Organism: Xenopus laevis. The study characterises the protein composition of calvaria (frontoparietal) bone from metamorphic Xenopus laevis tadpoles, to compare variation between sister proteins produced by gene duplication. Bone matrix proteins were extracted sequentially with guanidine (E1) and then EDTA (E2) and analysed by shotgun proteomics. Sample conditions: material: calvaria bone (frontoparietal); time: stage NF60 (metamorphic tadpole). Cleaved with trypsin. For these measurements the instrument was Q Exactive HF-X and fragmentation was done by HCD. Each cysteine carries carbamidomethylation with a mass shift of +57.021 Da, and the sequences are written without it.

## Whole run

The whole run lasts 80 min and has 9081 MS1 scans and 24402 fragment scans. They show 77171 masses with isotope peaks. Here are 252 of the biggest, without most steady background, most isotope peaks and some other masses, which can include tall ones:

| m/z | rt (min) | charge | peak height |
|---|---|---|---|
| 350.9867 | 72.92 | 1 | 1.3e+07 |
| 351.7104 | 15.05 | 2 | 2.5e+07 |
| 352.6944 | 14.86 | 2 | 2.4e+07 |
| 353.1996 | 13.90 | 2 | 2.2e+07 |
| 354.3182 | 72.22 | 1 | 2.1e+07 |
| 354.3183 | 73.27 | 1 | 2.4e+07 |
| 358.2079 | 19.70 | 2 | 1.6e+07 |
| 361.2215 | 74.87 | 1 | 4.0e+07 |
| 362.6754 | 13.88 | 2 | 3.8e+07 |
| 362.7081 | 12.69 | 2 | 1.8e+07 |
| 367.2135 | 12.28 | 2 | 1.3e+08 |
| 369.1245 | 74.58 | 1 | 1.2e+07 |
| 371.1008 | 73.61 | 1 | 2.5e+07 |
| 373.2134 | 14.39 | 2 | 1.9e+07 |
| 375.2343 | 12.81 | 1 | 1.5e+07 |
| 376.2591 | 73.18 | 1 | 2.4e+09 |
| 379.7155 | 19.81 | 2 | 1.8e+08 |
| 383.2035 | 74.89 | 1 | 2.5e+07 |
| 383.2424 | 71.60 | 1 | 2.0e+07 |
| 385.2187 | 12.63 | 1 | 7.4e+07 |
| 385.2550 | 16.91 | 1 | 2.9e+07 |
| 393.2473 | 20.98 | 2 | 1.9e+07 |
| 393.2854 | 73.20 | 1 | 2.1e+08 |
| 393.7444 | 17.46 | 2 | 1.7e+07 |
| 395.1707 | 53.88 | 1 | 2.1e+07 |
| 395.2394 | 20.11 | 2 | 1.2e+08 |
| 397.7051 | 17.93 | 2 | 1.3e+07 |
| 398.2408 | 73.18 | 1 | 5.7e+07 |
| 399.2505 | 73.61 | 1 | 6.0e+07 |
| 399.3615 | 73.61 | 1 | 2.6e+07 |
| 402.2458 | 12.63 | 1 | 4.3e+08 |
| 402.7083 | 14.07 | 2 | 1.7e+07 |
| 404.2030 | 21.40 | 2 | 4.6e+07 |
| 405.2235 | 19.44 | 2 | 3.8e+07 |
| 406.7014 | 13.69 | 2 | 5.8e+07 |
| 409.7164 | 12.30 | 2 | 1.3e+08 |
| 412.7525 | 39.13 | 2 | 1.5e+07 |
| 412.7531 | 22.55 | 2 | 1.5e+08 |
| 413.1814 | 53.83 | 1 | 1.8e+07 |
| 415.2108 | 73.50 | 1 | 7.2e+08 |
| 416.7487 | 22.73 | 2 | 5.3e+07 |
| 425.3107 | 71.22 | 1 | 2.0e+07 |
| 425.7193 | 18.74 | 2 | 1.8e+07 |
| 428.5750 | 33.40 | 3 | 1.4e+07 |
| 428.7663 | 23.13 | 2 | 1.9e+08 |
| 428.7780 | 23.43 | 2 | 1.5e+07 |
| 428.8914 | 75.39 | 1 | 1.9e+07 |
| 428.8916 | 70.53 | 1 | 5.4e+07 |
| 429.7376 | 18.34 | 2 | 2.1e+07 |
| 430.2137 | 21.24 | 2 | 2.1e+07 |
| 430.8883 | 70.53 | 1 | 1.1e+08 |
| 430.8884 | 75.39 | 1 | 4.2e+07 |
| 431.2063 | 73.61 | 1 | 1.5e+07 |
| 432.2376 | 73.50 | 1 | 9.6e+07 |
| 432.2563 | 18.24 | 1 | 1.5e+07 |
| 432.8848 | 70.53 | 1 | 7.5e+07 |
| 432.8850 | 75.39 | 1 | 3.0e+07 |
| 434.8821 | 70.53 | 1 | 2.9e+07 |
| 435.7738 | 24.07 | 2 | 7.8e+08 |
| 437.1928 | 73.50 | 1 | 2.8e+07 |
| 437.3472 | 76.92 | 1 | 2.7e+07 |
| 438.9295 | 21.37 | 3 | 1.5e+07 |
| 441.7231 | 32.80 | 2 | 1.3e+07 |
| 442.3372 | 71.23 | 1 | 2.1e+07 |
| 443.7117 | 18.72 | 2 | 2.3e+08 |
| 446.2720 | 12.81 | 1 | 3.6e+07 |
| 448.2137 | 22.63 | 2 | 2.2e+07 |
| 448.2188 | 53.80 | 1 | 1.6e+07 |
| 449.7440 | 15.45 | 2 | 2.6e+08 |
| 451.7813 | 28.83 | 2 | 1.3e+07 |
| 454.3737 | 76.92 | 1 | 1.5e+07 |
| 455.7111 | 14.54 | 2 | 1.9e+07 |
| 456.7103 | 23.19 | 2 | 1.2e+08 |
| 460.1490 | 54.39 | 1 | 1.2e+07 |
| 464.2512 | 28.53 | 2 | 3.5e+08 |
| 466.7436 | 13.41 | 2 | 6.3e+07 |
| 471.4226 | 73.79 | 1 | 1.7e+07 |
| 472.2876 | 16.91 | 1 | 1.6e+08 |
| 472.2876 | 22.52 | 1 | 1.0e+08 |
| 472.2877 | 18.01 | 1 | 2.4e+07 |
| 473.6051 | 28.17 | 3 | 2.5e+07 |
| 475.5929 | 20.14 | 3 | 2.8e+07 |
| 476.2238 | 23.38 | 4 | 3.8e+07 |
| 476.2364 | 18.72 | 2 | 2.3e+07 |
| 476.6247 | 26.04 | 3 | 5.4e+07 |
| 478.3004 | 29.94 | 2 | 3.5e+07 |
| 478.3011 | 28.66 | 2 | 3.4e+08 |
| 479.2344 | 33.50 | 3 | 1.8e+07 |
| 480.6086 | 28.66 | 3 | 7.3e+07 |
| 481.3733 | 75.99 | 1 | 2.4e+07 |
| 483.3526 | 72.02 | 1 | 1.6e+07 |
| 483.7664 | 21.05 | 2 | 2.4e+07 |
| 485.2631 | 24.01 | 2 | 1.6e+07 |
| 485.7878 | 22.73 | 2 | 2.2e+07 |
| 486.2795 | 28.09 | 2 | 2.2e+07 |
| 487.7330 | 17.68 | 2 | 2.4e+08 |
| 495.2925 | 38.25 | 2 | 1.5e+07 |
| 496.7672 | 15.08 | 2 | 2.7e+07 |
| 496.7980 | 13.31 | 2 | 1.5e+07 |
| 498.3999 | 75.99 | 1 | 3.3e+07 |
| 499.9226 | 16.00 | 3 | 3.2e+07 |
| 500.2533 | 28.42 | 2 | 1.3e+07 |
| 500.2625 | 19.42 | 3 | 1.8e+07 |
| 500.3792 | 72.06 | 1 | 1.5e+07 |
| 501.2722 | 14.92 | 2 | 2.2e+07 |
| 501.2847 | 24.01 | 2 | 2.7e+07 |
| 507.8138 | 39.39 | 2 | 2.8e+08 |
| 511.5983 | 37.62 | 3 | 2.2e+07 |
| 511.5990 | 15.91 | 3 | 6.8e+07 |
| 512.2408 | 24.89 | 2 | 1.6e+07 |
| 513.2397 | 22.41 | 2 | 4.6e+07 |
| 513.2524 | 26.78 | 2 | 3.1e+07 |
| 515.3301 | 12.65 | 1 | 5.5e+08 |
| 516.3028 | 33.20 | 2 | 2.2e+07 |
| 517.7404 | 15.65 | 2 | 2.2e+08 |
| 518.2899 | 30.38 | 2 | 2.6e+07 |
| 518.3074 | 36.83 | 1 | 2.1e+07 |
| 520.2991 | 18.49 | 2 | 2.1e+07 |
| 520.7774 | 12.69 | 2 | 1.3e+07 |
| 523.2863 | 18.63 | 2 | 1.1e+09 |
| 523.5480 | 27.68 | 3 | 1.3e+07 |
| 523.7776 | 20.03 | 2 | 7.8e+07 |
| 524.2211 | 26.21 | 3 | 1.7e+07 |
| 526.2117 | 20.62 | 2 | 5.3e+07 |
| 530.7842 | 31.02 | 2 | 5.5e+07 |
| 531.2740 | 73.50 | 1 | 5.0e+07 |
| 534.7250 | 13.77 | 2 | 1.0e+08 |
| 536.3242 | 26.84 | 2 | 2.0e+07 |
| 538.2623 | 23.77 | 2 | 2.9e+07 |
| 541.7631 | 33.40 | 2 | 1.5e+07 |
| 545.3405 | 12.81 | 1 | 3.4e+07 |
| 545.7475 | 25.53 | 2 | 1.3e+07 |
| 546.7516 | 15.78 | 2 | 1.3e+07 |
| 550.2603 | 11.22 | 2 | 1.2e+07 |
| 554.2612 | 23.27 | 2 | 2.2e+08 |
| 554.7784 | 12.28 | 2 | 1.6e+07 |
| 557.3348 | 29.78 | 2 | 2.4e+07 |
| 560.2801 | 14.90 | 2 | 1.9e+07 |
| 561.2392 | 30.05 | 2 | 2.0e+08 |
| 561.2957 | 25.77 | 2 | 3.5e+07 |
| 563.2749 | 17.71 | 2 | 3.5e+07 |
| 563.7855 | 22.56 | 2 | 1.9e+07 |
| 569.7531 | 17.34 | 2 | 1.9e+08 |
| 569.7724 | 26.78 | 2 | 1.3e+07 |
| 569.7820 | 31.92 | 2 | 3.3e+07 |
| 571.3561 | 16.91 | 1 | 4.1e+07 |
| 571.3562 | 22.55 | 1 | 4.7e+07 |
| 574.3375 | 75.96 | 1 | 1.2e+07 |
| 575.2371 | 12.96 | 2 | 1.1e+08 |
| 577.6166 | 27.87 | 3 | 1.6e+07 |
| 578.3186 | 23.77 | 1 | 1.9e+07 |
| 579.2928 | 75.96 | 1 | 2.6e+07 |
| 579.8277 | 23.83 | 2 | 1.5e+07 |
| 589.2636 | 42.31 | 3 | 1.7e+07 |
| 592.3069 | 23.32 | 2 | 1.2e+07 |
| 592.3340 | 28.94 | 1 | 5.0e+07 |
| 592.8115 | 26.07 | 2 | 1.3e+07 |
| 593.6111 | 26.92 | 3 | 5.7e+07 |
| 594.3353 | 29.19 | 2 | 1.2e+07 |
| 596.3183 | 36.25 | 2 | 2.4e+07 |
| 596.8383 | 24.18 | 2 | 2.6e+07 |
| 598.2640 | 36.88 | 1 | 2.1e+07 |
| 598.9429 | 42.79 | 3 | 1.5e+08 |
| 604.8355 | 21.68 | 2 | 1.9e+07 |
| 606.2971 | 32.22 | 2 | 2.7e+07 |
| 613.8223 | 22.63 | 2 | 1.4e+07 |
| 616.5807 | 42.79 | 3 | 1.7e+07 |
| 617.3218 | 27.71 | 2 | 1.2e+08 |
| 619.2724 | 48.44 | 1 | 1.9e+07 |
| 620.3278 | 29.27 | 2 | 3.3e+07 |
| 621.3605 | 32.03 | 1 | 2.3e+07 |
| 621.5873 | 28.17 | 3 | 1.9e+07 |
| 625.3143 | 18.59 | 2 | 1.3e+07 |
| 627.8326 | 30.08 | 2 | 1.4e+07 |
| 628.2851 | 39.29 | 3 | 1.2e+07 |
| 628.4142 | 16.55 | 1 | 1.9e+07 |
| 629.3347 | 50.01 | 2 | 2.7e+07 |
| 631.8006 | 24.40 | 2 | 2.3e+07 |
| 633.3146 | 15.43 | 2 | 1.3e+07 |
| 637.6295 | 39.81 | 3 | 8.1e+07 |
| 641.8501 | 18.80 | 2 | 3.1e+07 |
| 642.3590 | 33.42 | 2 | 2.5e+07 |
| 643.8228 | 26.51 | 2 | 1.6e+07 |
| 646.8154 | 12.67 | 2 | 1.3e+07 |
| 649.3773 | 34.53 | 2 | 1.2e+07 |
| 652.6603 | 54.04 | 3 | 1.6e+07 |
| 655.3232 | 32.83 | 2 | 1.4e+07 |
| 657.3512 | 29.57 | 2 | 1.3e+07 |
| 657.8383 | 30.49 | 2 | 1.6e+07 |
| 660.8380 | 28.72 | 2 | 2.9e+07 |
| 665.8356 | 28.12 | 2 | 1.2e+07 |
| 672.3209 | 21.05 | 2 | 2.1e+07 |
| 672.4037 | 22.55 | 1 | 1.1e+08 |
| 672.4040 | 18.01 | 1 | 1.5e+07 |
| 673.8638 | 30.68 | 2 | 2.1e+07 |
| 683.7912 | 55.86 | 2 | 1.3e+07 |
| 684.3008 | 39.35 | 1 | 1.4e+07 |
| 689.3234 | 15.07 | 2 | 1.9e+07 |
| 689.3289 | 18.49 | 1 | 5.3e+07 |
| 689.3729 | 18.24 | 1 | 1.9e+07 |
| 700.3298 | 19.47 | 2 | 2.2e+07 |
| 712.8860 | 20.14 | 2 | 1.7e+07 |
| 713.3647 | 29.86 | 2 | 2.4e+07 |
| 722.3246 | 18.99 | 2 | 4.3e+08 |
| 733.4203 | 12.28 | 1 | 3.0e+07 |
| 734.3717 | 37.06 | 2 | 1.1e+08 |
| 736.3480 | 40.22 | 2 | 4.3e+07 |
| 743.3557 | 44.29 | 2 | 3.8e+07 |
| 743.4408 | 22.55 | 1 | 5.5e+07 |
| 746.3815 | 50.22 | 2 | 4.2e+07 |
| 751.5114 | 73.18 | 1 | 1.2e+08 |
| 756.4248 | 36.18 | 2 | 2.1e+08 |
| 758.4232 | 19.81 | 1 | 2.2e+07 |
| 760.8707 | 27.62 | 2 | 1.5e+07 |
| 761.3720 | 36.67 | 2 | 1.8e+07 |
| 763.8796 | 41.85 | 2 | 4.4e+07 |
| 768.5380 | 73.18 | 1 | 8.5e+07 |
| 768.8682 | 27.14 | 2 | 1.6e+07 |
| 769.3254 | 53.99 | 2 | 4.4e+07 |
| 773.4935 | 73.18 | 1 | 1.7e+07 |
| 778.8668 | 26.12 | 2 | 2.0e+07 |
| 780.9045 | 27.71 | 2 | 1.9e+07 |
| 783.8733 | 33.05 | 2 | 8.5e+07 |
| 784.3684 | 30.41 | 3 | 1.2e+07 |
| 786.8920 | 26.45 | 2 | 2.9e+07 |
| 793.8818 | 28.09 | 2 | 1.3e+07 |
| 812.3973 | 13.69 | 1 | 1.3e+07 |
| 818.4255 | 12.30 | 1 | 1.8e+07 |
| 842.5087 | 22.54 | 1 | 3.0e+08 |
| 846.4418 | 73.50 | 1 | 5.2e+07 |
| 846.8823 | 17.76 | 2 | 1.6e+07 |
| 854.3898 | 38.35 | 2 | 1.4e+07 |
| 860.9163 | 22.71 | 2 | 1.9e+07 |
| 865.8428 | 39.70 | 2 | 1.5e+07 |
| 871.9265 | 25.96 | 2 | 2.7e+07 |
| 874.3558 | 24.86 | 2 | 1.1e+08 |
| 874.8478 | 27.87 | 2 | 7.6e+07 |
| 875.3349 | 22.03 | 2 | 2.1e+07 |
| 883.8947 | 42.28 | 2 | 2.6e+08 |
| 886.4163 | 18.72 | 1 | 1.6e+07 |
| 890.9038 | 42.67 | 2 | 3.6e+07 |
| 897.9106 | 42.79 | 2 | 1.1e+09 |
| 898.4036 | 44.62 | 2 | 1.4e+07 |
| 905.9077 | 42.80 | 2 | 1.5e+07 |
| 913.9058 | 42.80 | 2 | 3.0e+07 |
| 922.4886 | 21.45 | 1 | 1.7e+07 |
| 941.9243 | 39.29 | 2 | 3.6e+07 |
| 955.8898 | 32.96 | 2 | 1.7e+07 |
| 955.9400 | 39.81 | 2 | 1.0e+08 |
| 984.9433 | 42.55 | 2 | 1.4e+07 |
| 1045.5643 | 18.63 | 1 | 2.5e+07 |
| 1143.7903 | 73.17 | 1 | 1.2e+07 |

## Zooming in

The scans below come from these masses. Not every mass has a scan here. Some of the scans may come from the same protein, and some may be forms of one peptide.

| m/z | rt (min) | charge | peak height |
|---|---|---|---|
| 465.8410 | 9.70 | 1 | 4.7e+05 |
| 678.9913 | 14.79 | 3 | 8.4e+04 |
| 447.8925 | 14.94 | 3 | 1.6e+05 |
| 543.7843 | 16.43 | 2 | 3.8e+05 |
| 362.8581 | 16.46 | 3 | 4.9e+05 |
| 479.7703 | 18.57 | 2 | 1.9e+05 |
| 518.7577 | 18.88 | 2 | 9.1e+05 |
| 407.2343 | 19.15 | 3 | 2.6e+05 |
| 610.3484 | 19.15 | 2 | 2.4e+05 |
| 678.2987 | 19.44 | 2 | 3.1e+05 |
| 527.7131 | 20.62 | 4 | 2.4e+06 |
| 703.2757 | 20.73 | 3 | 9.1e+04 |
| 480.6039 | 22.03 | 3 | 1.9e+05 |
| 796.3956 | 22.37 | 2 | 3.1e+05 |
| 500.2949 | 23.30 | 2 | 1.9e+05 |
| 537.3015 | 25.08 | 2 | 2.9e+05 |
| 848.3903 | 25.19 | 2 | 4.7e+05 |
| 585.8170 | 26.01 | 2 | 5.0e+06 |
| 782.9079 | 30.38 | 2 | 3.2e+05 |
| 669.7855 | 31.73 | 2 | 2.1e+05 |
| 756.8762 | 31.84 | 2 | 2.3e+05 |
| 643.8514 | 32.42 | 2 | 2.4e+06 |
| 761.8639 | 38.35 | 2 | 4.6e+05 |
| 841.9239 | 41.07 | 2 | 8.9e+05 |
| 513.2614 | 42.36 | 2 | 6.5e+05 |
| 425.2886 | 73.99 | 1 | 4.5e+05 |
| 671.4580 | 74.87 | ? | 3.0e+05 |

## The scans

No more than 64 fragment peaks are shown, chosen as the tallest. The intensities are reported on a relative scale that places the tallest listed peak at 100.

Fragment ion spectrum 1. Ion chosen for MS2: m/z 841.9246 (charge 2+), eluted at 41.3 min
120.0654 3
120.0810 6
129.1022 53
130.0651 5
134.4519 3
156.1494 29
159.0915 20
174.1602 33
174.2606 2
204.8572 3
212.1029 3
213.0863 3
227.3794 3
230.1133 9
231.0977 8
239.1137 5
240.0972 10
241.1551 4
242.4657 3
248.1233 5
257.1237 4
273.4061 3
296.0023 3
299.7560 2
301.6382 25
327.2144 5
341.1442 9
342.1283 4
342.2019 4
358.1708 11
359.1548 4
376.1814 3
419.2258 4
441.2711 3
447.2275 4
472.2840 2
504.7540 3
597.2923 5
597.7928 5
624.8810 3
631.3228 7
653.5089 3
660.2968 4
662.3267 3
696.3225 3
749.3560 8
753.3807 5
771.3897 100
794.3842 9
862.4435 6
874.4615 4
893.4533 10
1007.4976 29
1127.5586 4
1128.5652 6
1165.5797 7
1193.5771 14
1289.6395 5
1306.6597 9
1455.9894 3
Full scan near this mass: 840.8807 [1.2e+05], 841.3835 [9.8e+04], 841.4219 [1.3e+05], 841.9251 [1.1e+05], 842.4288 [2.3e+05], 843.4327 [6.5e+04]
Ions assigned: 376.1814 (y3) | 662.3267 (b6) | 749.3560 (b7) | 862.4435 (b8) | 1306.6597 (b12) | 129.1022 (y1-H2O) | 358.1708 (y3-H2O) | 359.1548 (y3-NH3) | 1289.6395 (b12-NH3) | 120.0810 (F immonium)
Top hit: KFNSNASIITTEDNK selected as M+1
Match confidence: moderate, 70%
Other contenders: other - very weak, 30%
Protein: Filamin-A-interacting protein 1 isoform X1 (filip1.S, A0A1L8G3D7), if the peptide is right

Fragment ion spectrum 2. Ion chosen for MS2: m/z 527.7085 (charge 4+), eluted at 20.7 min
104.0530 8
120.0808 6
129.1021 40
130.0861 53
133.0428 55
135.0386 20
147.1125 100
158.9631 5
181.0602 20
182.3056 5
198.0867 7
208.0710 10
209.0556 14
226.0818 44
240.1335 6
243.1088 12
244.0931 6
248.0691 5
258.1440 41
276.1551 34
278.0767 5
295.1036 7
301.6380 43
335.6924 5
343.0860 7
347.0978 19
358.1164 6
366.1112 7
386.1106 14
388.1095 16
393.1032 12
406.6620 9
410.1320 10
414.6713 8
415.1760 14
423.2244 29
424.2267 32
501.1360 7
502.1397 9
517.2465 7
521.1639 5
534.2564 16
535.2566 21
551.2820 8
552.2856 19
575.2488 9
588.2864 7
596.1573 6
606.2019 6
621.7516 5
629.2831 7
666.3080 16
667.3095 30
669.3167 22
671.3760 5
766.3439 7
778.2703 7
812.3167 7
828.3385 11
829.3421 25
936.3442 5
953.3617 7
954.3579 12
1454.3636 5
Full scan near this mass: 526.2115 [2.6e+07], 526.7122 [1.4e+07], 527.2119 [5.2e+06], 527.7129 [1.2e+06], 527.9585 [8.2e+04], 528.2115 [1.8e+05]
Ions assigned: 147.1125 (y1) | 629.2831 (y5) | 766.3439 (y6) | 621.7516 (y10++) | 954.3579 (y15++) | 575.2488 (b5) | 129.1021 (y1-H2O) | 130.0861 (y1-NH3) | 104.0530 (M immonium) | 133.0428 (C(cam) immonium)
Top hit: LSCVDMCTEMDHGCQHK
Match confidence: strong, 90%
Protein: Matrilin-4 isoform X1 (matn4.S, A0A8J0TYU0)

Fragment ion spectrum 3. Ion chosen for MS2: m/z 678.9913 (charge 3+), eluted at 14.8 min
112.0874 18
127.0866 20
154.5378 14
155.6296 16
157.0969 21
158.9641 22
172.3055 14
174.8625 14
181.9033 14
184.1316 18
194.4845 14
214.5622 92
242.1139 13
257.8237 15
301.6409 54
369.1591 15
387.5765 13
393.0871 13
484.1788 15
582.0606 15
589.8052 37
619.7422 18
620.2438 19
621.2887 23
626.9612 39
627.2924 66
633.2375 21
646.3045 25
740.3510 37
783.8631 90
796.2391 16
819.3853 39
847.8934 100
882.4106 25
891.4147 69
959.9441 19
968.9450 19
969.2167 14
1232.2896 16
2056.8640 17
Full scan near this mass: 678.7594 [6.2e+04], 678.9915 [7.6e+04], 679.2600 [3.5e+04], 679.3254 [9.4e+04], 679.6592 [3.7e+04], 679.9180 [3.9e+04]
Ions assigned: 589.8052 (y12++) | 740.3510 (y15++) | 783.8631 (y16++) | 819.3853 (y17++) | 847.8934 (y18++) | 891.4147 (y19++) | 626.9612 (y20+++) | 157.0969 (b2) | 882.4106 (y19-H2O++) | 959.9441 (y21-NH3++) | 242.1139 (internal GPS) | 112.0874 (R-NH3 immonium) | 627.2924 (y20+++ isotope)
Top hit: VGPSGASGEDGRP(ox)GPP(ox)GPQGAR
Match confidence: very weak, 30%
Other contenders: other - moderate, 70%
Protein: Collagen alpha-1(II) chain (col2a1, Q91717), if the peptide is right

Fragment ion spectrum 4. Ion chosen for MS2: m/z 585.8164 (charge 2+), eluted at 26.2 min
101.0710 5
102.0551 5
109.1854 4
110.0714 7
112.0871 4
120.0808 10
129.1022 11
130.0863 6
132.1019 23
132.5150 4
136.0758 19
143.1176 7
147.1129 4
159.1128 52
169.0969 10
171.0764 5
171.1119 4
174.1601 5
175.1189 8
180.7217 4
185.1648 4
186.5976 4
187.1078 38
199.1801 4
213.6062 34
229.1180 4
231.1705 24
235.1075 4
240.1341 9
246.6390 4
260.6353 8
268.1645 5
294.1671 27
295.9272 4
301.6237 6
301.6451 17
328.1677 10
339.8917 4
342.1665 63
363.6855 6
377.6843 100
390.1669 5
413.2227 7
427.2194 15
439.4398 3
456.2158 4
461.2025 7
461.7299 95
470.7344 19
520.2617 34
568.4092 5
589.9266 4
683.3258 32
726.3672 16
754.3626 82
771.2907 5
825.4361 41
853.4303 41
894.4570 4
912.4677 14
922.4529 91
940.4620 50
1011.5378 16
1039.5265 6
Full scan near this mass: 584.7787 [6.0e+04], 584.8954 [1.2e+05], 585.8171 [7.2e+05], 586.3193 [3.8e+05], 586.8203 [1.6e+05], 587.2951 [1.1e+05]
Ions assigned: none
Top hit: no reliable match

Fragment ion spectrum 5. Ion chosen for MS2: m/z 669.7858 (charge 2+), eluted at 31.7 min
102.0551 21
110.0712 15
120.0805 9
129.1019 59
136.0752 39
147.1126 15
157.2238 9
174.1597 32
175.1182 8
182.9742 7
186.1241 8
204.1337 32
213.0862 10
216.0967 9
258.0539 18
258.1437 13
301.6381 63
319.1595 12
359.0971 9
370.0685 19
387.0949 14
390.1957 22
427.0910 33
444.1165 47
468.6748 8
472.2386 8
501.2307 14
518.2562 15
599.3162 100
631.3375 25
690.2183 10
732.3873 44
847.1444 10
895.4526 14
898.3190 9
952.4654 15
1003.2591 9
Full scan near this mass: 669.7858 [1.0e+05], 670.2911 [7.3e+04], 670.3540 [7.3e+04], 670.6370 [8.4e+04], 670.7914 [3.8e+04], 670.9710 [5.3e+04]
Ions assigned: 147.1126 (y1) | 204.1337 (y2) | 319.1595 (y3) | 390.1957 (y4) | 518.2562 (y5) | 631.3375 (y6) | 732.3873 (y7) | 895.4526 (y8) | 952.4654 (y9) | 258.0539 (b2) | 387.0949 (b3) | 444.1165 (b4) | 129.1019 (y1-H2O) | 186.1241 (y2-H2O) | 501.2307 (y5-NH3) | 370.0685 (b3-NH3) | 427.0910 (b4-NH3) | 690.2183 (b6-H2O) | 359.0971 (a3) | 102.0551 (E immonium) | 136.0752 (Y immonium)
Top hit: CN(-nh3)EGYTLQADGK
Match confidence: moderate, 75%
Other contenders: other - very weak, 25%
Protein: Matrilin-4 isoform X1 (matn4.S, A0A8J0TYU0), if the peptide is right

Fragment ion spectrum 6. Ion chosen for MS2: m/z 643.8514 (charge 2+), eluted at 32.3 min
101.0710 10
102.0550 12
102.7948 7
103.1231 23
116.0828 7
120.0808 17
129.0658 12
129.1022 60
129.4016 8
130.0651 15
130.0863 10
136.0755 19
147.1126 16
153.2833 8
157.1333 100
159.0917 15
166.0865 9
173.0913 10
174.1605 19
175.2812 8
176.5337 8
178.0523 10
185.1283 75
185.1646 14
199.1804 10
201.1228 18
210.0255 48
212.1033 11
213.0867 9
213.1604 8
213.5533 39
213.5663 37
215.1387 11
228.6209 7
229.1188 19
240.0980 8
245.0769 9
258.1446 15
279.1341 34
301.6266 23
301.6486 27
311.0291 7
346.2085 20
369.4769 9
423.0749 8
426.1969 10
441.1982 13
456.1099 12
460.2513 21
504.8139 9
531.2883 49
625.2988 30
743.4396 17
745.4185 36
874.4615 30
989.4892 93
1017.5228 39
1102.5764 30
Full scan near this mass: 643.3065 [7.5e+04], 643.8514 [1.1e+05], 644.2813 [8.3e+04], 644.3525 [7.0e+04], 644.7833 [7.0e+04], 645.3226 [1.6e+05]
Ions assigned: none
Top hit: unidentified

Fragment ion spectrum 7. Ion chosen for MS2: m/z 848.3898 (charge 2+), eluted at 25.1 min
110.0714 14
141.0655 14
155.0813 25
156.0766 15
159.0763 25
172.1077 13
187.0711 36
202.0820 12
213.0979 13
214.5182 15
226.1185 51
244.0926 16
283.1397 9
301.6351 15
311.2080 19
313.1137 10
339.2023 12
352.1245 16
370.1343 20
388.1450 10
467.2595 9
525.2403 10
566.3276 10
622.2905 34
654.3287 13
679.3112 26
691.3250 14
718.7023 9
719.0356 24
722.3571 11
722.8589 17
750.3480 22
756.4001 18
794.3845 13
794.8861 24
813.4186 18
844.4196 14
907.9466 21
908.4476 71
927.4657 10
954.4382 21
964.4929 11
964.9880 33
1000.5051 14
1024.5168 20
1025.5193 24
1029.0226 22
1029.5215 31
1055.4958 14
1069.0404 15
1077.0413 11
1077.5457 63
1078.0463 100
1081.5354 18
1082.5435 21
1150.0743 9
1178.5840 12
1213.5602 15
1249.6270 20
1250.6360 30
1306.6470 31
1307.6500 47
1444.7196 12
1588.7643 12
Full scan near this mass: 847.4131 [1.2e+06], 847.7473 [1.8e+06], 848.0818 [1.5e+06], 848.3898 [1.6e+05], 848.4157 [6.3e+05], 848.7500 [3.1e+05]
Ions assigned: none
Top hit: unidentified

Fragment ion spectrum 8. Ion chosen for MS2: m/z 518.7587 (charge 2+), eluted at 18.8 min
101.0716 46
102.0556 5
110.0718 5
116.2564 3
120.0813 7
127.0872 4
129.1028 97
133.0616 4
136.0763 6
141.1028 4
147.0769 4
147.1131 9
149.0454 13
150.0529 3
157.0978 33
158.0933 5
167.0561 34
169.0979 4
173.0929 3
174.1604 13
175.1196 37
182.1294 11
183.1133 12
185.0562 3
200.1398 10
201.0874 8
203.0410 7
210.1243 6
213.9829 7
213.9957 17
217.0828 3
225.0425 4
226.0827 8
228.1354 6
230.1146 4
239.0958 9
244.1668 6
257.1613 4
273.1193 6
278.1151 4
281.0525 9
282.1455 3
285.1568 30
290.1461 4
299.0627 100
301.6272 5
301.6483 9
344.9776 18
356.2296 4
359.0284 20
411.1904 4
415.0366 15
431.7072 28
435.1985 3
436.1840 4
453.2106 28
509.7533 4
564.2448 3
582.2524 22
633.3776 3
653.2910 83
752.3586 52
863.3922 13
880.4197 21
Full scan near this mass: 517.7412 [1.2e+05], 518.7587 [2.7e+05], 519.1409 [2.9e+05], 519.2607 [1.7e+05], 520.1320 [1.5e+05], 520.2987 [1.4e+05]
Ions assigned: 175.1196 (y1) | 290.1461 (y2) | 453.2106 (y3) | 582.2524 (y4) | 653.2910 (y5) | 752.3586 (y6) | 880.4197 (y7) | 157.0978 (b2) | 285.1568 (b3) | 158.0933 (y1-NH3) | 273.1193 (y2-NH3) | 435.1985 (y3-H2O) | 436.1840 (y3-NH3) | 564.2448 (y4-H2O) | 863.3922 (y7-NH3) | 431.7072 (y7-H2O++) | 129.1028 (a2) | 257.1613 (a3) | 509.7533 (precursor-H2O++) | 173.0929 (internal AE-CO) | 200.1398 (internal VQ-CO) | 201.0874 (internal AE) | 228.1354 (internal VQ) | 101.0716 (Q immonium) | 102.0556 (E immonium) | 136.0763 (Y immonium)
Top hit: GVQVAEYDR
Match confidence: very strong, 99%
Protein: Uncharacterized protein LOC108704227 (LOC108704227, A0A8J0U4U7)

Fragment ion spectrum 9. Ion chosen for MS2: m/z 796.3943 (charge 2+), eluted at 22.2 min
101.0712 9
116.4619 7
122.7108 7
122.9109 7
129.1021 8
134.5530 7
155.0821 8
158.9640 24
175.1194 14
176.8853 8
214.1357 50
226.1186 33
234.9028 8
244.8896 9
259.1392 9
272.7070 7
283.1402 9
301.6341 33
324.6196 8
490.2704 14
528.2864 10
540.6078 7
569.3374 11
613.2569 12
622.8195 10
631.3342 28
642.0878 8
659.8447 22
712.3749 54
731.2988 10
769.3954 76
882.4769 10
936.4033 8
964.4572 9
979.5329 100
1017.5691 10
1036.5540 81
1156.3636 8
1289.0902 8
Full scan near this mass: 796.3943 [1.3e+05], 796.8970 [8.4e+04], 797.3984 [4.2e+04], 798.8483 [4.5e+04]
Ions assigned: 175.1194 (y1) | 528.2864 (y6) | 712.3749 (y8) | 769.3954 (y9) | 882.4769 (y10) | 979.5329 (y11) | 490.2704 (y11++) | 1036.5540 (y12) | 631.3342 (y14++) | 659.8447 (y15++) | 613.2569 (b7) | 622.8195 (y14-NH3++) | 155.0821 (internal GP) | 226.1186 (internal PQ) | 283.1402 (internal GPQ) | 101.0712 (Q immonium)
Top hit: GESGPQGPLGPSGPAGAR
Match confidence: very strong, 99%
Protein: Collagen alpha-1(II) chain (col2a1, Q91717)

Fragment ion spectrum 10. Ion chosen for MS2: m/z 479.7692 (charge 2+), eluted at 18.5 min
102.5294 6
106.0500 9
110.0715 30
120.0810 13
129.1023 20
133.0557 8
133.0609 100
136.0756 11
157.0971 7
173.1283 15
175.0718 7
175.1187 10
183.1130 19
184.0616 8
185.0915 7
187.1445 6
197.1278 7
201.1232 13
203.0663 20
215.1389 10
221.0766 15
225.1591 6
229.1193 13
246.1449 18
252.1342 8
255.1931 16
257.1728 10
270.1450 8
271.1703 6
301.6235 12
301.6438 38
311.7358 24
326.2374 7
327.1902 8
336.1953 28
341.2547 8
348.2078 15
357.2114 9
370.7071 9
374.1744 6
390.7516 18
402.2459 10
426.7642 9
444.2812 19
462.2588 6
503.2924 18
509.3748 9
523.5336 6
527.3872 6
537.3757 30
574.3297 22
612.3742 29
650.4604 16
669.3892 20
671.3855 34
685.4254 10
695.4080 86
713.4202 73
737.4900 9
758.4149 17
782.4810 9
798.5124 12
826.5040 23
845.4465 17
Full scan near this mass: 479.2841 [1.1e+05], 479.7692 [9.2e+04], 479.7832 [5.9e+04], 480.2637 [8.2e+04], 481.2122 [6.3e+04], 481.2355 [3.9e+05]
Ions assigned: 175.1187 (y1) | 402.2459 (y4) | 503.2924 (y5) | 574.3297 (y6) | 671.3855 (y7) | 336.1953 (y7++) | 758.4149 (y8) | 845.4465 (y9) | 201.1232 (b2) | 327.1902 (y7-H2O++) | 370.7071 (y8-H2O++) | 183.1130 (b2-H2O) | 270.1450 (b3-H2O) | 173.1283 (a2)
Top hit: LSSPATGGLR
Match confidence: very strong, 99%
Protein: Serine/arginine repetitive matrix protein 2-like isoform X1 (LOC121402182, A0A8J1MRG7)

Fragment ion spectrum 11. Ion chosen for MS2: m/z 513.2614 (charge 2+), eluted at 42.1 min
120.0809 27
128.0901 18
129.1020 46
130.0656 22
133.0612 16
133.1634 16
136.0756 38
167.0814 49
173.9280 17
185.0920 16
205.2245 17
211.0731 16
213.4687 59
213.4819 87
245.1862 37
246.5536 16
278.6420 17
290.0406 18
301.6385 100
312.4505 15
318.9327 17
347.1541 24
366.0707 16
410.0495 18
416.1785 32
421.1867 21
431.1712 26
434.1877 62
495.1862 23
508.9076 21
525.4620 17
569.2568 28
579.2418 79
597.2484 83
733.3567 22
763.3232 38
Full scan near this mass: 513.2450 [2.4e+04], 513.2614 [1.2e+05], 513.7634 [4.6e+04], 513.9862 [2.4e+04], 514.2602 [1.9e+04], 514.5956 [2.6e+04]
Ions assigned: none
Top hit: unknown

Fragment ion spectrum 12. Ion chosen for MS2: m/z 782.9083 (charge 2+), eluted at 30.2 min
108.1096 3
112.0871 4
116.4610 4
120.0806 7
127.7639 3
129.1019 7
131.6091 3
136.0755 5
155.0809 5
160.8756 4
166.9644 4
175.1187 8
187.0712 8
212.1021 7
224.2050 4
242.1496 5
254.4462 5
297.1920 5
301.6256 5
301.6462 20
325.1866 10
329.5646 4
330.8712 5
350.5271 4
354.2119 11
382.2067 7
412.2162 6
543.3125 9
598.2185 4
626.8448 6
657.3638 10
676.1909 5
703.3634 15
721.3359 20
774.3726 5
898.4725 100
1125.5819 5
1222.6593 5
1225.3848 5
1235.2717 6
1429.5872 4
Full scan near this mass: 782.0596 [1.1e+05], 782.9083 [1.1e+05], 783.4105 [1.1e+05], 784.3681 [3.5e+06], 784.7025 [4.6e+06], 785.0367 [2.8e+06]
Ions assigned: 175.1187 (y1) | 657.3638 (y7) | 898.4725 (y10) | 1125.5819 (y13) | 1222.6593 (y14) | 187.0712 (b2) | 212.1021 (internal GPG) | 242.1496 (internal GLA) | 325.1866 (internal PGGI) | 412.2162 (internal P(ox)GLAG) | 112.0871 (R-NH3 immonium)
Top hit: GEVGPGGIP(ox)GAP(ox)GLAGAR
Match confidence: weak, 40%
Other contenders: other - weak, 60%
Protein: Collagen alpha-1(II) chain (col3a1.L, A0A8J1LV16), if the peptide is right

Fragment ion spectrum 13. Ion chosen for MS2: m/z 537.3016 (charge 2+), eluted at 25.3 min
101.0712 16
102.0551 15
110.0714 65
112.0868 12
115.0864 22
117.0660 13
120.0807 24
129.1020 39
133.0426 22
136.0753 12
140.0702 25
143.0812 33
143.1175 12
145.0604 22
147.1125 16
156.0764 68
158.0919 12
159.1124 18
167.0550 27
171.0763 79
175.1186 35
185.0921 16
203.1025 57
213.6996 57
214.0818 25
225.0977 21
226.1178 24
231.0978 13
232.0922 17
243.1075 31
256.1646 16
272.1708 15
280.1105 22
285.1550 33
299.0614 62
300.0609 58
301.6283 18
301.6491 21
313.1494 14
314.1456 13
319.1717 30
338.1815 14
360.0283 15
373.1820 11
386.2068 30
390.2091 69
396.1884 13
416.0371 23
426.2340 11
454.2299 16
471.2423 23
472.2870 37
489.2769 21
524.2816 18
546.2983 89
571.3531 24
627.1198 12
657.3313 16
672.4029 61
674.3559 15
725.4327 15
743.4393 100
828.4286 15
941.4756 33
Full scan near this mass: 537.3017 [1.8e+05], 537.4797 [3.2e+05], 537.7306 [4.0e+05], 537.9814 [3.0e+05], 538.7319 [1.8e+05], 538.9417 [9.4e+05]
Ions assigned: none
Top hit: not identified

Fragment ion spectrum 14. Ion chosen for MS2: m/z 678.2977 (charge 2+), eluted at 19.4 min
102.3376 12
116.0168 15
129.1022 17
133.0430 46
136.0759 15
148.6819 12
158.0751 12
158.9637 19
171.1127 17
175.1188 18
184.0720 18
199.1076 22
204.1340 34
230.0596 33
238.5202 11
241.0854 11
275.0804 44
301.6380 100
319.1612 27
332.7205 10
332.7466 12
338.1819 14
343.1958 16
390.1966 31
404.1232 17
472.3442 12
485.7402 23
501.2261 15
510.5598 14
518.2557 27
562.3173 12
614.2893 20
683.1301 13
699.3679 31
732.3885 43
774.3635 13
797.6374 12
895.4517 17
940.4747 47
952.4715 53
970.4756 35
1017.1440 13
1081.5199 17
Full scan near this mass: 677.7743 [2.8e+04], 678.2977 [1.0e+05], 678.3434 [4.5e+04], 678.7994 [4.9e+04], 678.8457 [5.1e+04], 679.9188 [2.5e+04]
Ions assigned: 204.1340 (y2) | 319.1612 (y3) | 390.1966 (y4) | 518.2557 (y5) | 732.3885 (y7) | 895.4517 (y8) | 952.4715 (y9) | 1081.5199 (y10) | 275.0804 (b2) | 404.1232 (b3) | 129.1022 (y1-H2O) | 501.2261 (y5-NH3) | 133.0430 (a1) | 343.1958 (internal TLQ) | 136.0759 (Y immonium)
Top hit: CNEGYTLQADGK
Match confidence: very strong, 99%
Protein: Matrilin-4 isoform X1 (matn4.S, A0A8J0TYU0)

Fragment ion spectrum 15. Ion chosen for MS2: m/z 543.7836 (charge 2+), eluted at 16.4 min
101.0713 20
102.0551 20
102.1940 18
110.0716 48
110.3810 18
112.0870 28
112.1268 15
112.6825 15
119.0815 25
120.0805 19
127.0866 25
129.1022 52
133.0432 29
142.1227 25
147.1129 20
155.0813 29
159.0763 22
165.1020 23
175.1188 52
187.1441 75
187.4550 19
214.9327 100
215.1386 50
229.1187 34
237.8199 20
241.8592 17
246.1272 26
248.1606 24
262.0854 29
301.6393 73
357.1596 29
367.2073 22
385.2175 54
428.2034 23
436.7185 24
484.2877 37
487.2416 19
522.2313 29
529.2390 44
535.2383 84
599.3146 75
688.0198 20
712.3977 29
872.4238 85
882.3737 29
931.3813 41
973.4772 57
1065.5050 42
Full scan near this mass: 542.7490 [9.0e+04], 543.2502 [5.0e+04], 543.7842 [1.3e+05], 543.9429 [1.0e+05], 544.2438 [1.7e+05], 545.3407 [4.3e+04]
Ions assigned: 147.1129 (y1) | 248.1606 (y2) | 385.2175 (y3) | 484.2877 (y4) | 599.3146 (y5) | 712.3977 (y6) | 872.4238 (y7) | 436.7185 (y7++) | 973.4772 (y8) | 487.2416 (y8++) | 215.1386 (b2) | 129.1022 (y1-H2O) | 367.2073 (y3-H2O) | 428.2034 (y7-NH3++) | 357.1596 (b3-H2O) | 187.1441 (a2) | 110.0716 (H immonium) | 133.0432 (C(cam) immonium)
Top hit: ITCIDVHTK
Match confidence: very strong, 99%
Protein: Resistin-like beta (retn.1.S, A0A310UEM8)

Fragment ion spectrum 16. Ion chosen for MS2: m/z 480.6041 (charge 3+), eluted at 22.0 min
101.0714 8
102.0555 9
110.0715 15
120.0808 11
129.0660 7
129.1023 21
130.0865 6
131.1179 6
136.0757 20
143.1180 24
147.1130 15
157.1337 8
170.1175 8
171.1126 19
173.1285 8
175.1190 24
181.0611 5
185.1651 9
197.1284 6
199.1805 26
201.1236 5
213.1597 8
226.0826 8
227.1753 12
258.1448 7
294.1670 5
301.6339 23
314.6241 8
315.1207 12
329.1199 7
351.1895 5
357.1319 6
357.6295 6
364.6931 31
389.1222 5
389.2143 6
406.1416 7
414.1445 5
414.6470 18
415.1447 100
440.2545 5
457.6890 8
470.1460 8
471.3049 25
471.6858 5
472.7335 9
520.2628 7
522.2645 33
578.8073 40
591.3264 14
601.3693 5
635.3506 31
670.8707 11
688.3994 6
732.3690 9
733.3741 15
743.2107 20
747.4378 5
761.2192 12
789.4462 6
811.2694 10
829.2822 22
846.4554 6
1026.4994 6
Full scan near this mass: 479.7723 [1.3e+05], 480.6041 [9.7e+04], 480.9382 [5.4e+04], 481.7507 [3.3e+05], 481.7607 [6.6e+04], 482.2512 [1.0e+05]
Ions assigned: 175.1190 (y1) | 364.6931 (y6++) | 472.7335 (y8++) | 522.2645 (y9++) | 578.8073 (y10++) | 635.3506 (y11++) | 670.8707 (y12++) | 171.1126 (b2) | 1026.4994 (y9-NH3) | 143.1180 (a2) | 101.0714 (Q immonium)
Top hit: VAIIVTDGRPQDR
Match confidence: very strong, 99%
Protein: Matrilin-4 isoform X1 (matn4.S, A0A8J0TYU0)

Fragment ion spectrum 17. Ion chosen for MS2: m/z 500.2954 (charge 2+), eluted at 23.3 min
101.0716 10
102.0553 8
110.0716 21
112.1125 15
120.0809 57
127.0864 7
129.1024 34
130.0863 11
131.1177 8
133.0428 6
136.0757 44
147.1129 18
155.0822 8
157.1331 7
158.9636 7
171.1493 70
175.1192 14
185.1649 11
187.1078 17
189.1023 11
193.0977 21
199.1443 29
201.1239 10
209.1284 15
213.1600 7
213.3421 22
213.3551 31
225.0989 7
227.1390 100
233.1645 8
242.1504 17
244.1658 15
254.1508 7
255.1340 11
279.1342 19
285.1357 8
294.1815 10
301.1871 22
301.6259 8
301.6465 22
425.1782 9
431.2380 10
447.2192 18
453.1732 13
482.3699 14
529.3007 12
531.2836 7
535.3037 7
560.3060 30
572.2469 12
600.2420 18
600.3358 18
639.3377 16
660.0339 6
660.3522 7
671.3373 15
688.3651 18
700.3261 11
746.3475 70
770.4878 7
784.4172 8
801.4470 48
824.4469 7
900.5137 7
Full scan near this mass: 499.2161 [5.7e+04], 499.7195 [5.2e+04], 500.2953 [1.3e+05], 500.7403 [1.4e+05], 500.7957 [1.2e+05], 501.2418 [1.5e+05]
Ions assigned: 147.1129 (y1) | 447.2192 (y4) | 560.3060 (y5) | 688.3651 (y6) | 801.4470 (y7) | 900.5137 (y8) | 199.1443 (b2) | 129.1024 (y1-H2O) | 130.0863 (y1-NH3) | 201.1239 (y2-NH3) | 671.3373 (y6-NH3) | 784.4172 (y7-NH3) | 171.1493 (a2) | 101.0716 (Q immonium)
Top hit: VVLQIDNAK
Match confidence: very strong, 98%
Protein: Keratin, type I cytoskeletal 47 kDa (krt12.5.L, A0A1L8ERR8) (or a close relative)

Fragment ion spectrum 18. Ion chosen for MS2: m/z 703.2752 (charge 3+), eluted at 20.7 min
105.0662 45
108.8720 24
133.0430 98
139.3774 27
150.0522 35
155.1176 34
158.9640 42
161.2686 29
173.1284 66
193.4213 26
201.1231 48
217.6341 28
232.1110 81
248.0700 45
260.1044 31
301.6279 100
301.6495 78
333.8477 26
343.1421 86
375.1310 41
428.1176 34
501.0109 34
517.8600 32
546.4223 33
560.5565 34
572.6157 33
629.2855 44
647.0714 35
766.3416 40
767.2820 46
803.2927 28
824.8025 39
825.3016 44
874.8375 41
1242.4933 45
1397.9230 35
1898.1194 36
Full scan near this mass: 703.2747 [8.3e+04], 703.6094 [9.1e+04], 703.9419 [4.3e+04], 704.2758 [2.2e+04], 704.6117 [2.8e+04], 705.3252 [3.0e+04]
Ions assigned: 629.2855 (y5) | 766.3416 (y6) | 1242.4933 (y10) | 767.2820 (y12++) | 824.8025 (y13++) | 201.1231 (b2) | 343.1421 (b3-H2O) | 173.1284 (a2) | 375.1310 (internal CVD) | 133.0430 (C(cam) immonium) | 825.3016 (y13++ isotope)
Top hit: LSCVDMCTEMDHGCQHK
Match confidence: strong, 90%
Protein: Matrilin-4 isoform X1 (matn4.S, A0A8J0TYU0)

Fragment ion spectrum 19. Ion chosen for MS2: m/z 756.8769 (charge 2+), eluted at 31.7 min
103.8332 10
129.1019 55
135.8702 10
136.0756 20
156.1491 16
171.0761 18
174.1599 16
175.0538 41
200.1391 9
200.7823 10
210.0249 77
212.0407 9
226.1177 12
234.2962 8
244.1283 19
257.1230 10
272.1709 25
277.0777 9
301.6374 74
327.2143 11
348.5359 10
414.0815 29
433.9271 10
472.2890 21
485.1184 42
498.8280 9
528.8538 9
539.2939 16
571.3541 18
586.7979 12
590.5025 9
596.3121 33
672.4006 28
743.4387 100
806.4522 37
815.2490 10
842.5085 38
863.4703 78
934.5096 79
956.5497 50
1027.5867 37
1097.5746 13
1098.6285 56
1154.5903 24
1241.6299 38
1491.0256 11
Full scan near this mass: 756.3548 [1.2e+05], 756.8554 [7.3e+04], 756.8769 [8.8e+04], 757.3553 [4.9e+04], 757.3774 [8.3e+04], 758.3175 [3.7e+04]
Ions assigned: 272.1709 (y2) | 539.2939 (y5) | 596.3121 (y6) | 806.4522 (y8) | 863.4703 (y9) | 934.5096 (y10) | 1097.5746 (y11) | 1154.5903 (y12) | 1241.6299 (y13) | 244.1283 (a3) | 226.1177 (internal AGP) | 136.0756 (Y immonium)
Top hit: DGVSGYAGPIGPP(ox)GPR
Match confidence: moderate, 70%
Other contenders: other - very weak, 30%
Protein: Collagen alpha-1(II) chain (col3a1.L, A0A8J1LV16), if the peptide is right

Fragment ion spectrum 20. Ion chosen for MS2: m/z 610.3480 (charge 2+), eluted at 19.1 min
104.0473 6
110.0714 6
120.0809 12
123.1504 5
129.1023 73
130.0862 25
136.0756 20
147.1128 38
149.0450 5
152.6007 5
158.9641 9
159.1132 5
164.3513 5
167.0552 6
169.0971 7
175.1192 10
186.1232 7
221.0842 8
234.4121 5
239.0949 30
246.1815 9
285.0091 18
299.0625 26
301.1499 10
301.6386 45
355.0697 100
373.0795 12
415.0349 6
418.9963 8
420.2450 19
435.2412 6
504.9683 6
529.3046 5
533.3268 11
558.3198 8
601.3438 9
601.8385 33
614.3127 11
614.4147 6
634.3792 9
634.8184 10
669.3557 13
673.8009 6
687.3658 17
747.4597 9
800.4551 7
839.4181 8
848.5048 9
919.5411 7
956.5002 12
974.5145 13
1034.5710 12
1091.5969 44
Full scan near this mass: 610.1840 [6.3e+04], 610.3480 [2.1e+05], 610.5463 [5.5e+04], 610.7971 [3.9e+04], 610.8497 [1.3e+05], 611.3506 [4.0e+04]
Ions assigned: 147.1128 (y1) | 246.1815 (y2) | 420.2450 (y4) | 533.3268 (y5) | 634.3792 (y6) | 747.4597 (y7) | 848.5048 (y8) | 919.5411 (y9) | 1034.5710 (y10) | 1091.5969 (y11) | 186.1232 (b2) | 301.1499 (b3) | 687.3658 (b7) | 800.4551 (b8) | 974.5145 (b10) | 129.1023 (y1-H2O) | 130.0862 (y1-NH3) | 169.0971 (b2-NH3) | 669.3557 (b7-H2O) | 435.2412 (b9-H2O++) | 956.5002 (b10-H2O) | 601.3438 (precursor-H2O++) | 601.8385 (precursor-NH3++)
Top hit: KGDATLTISSVK
Match confidence: very strong, 99%
Protein: Uncharacterized protein LOC108704227 (LOC108704227, A0A8J0U4U7)

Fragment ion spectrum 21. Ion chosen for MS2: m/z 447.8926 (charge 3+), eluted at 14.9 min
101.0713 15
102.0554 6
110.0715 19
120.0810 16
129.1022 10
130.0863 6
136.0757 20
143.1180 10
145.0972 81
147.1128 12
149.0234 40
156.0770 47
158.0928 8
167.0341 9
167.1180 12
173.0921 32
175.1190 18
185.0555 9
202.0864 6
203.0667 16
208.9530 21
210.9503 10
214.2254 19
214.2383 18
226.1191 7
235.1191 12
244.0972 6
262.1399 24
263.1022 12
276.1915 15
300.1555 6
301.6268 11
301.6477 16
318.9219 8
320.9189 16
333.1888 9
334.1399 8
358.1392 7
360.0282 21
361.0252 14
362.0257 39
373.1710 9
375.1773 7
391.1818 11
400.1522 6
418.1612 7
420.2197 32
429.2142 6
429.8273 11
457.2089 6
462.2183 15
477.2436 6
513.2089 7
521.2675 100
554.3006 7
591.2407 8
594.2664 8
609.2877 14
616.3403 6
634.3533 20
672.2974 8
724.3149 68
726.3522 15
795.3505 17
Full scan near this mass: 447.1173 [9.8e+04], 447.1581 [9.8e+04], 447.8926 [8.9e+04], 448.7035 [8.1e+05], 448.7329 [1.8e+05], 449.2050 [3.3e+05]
Ions assigned: none
Top hit: unidentified

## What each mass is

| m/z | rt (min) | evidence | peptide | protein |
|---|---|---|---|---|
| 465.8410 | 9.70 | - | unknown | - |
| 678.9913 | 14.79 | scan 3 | VGPSGASGEDGRP(ox)GPP(ox)GPQGAR (only a guess) | col2a1, if the peptide is right |
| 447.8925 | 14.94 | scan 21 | unknown | - |
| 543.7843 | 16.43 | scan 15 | ITCIDVHTK | retn.1.S |
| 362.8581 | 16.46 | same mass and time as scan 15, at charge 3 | ITCIDVHTK | retn.1.S |
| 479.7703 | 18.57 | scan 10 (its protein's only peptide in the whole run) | LSSPATGGLR | Serine/arginine repetitive matrix protein 2-like isoform X1 (A0A8J1MRG7) (rests on one peptide) |
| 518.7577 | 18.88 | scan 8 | GVQVAEYDR | Uncharacterized protein LOC108704227 (A0A8J0U4U7) |
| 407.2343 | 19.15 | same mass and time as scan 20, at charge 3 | KGDATLTISSVK | Uncharacterized protein LOC108704227 (A0A8J0U4U7) |
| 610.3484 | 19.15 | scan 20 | KGDATLTISSVK | Uncharacterized protein LOC108704227 (A0A8J0U4U7) |
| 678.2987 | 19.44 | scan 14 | CNEGYTLQADGK | matn4.S |
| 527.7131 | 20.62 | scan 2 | LSCVDMCTEMDHGCQHK | matn4.S |
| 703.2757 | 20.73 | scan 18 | LSCVDMCTEMDHGCQHK | matn4.S |
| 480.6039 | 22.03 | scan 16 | VAIIVTDGRPQDR | matn4.S |
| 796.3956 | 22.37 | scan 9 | GESGPQGPLGPSGPAGAR | col2a1 |
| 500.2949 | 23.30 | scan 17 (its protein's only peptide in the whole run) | VVLQIDNAK | krt12.5.L (or a close relative) (rests on one peptide) |
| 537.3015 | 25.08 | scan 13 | unknown | - |
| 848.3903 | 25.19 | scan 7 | unknown | - |
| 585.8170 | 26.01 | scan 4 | unknown | - |
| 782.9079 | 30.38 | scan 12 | GEVGPGGIP(ox)GAP(ox)GLAGAR (only a guess) | col3a1.L, if the peptide is right |
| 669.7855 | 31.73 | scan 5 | CN(-nh3)EGYTLQADGK (uncertain) | matn4.S, if the peptide is right |
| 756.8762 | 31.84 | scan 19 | DGVSGYAGPIGPP(ox)GPR (uncertain) | col3a1.L, if the peptide is right |
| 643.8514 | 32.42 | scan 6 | unknown | - |
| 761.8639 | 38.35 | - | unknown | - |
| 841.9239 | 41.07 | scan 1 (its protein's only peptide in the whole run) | KFNSNASIITTEDNK selected as M+1 (uncertain) | filip1.S, if the peptide is right (rests on one peptide) |
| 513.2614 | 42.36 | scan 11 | unknown | - |
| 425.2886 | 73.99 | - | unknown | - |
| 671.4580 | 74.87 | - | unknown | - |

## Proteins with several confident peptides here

- Scans 2, 14, 16 and 18: 3 peptides of Matrilin-4 isoform X1 (matn4.S, A0A8J0TYU0). These scans cover residues 226-238, 298-314 and 490-501 of its 785 residues. Scan 5 may belong here too.
- Scans 8 and 20: 2 peptides of Uncharacterized protein LOC108704227 (LOC108704227, A0A8J0U4U7). These scans cover residues 64-72 and 90-101 of its 181 residues.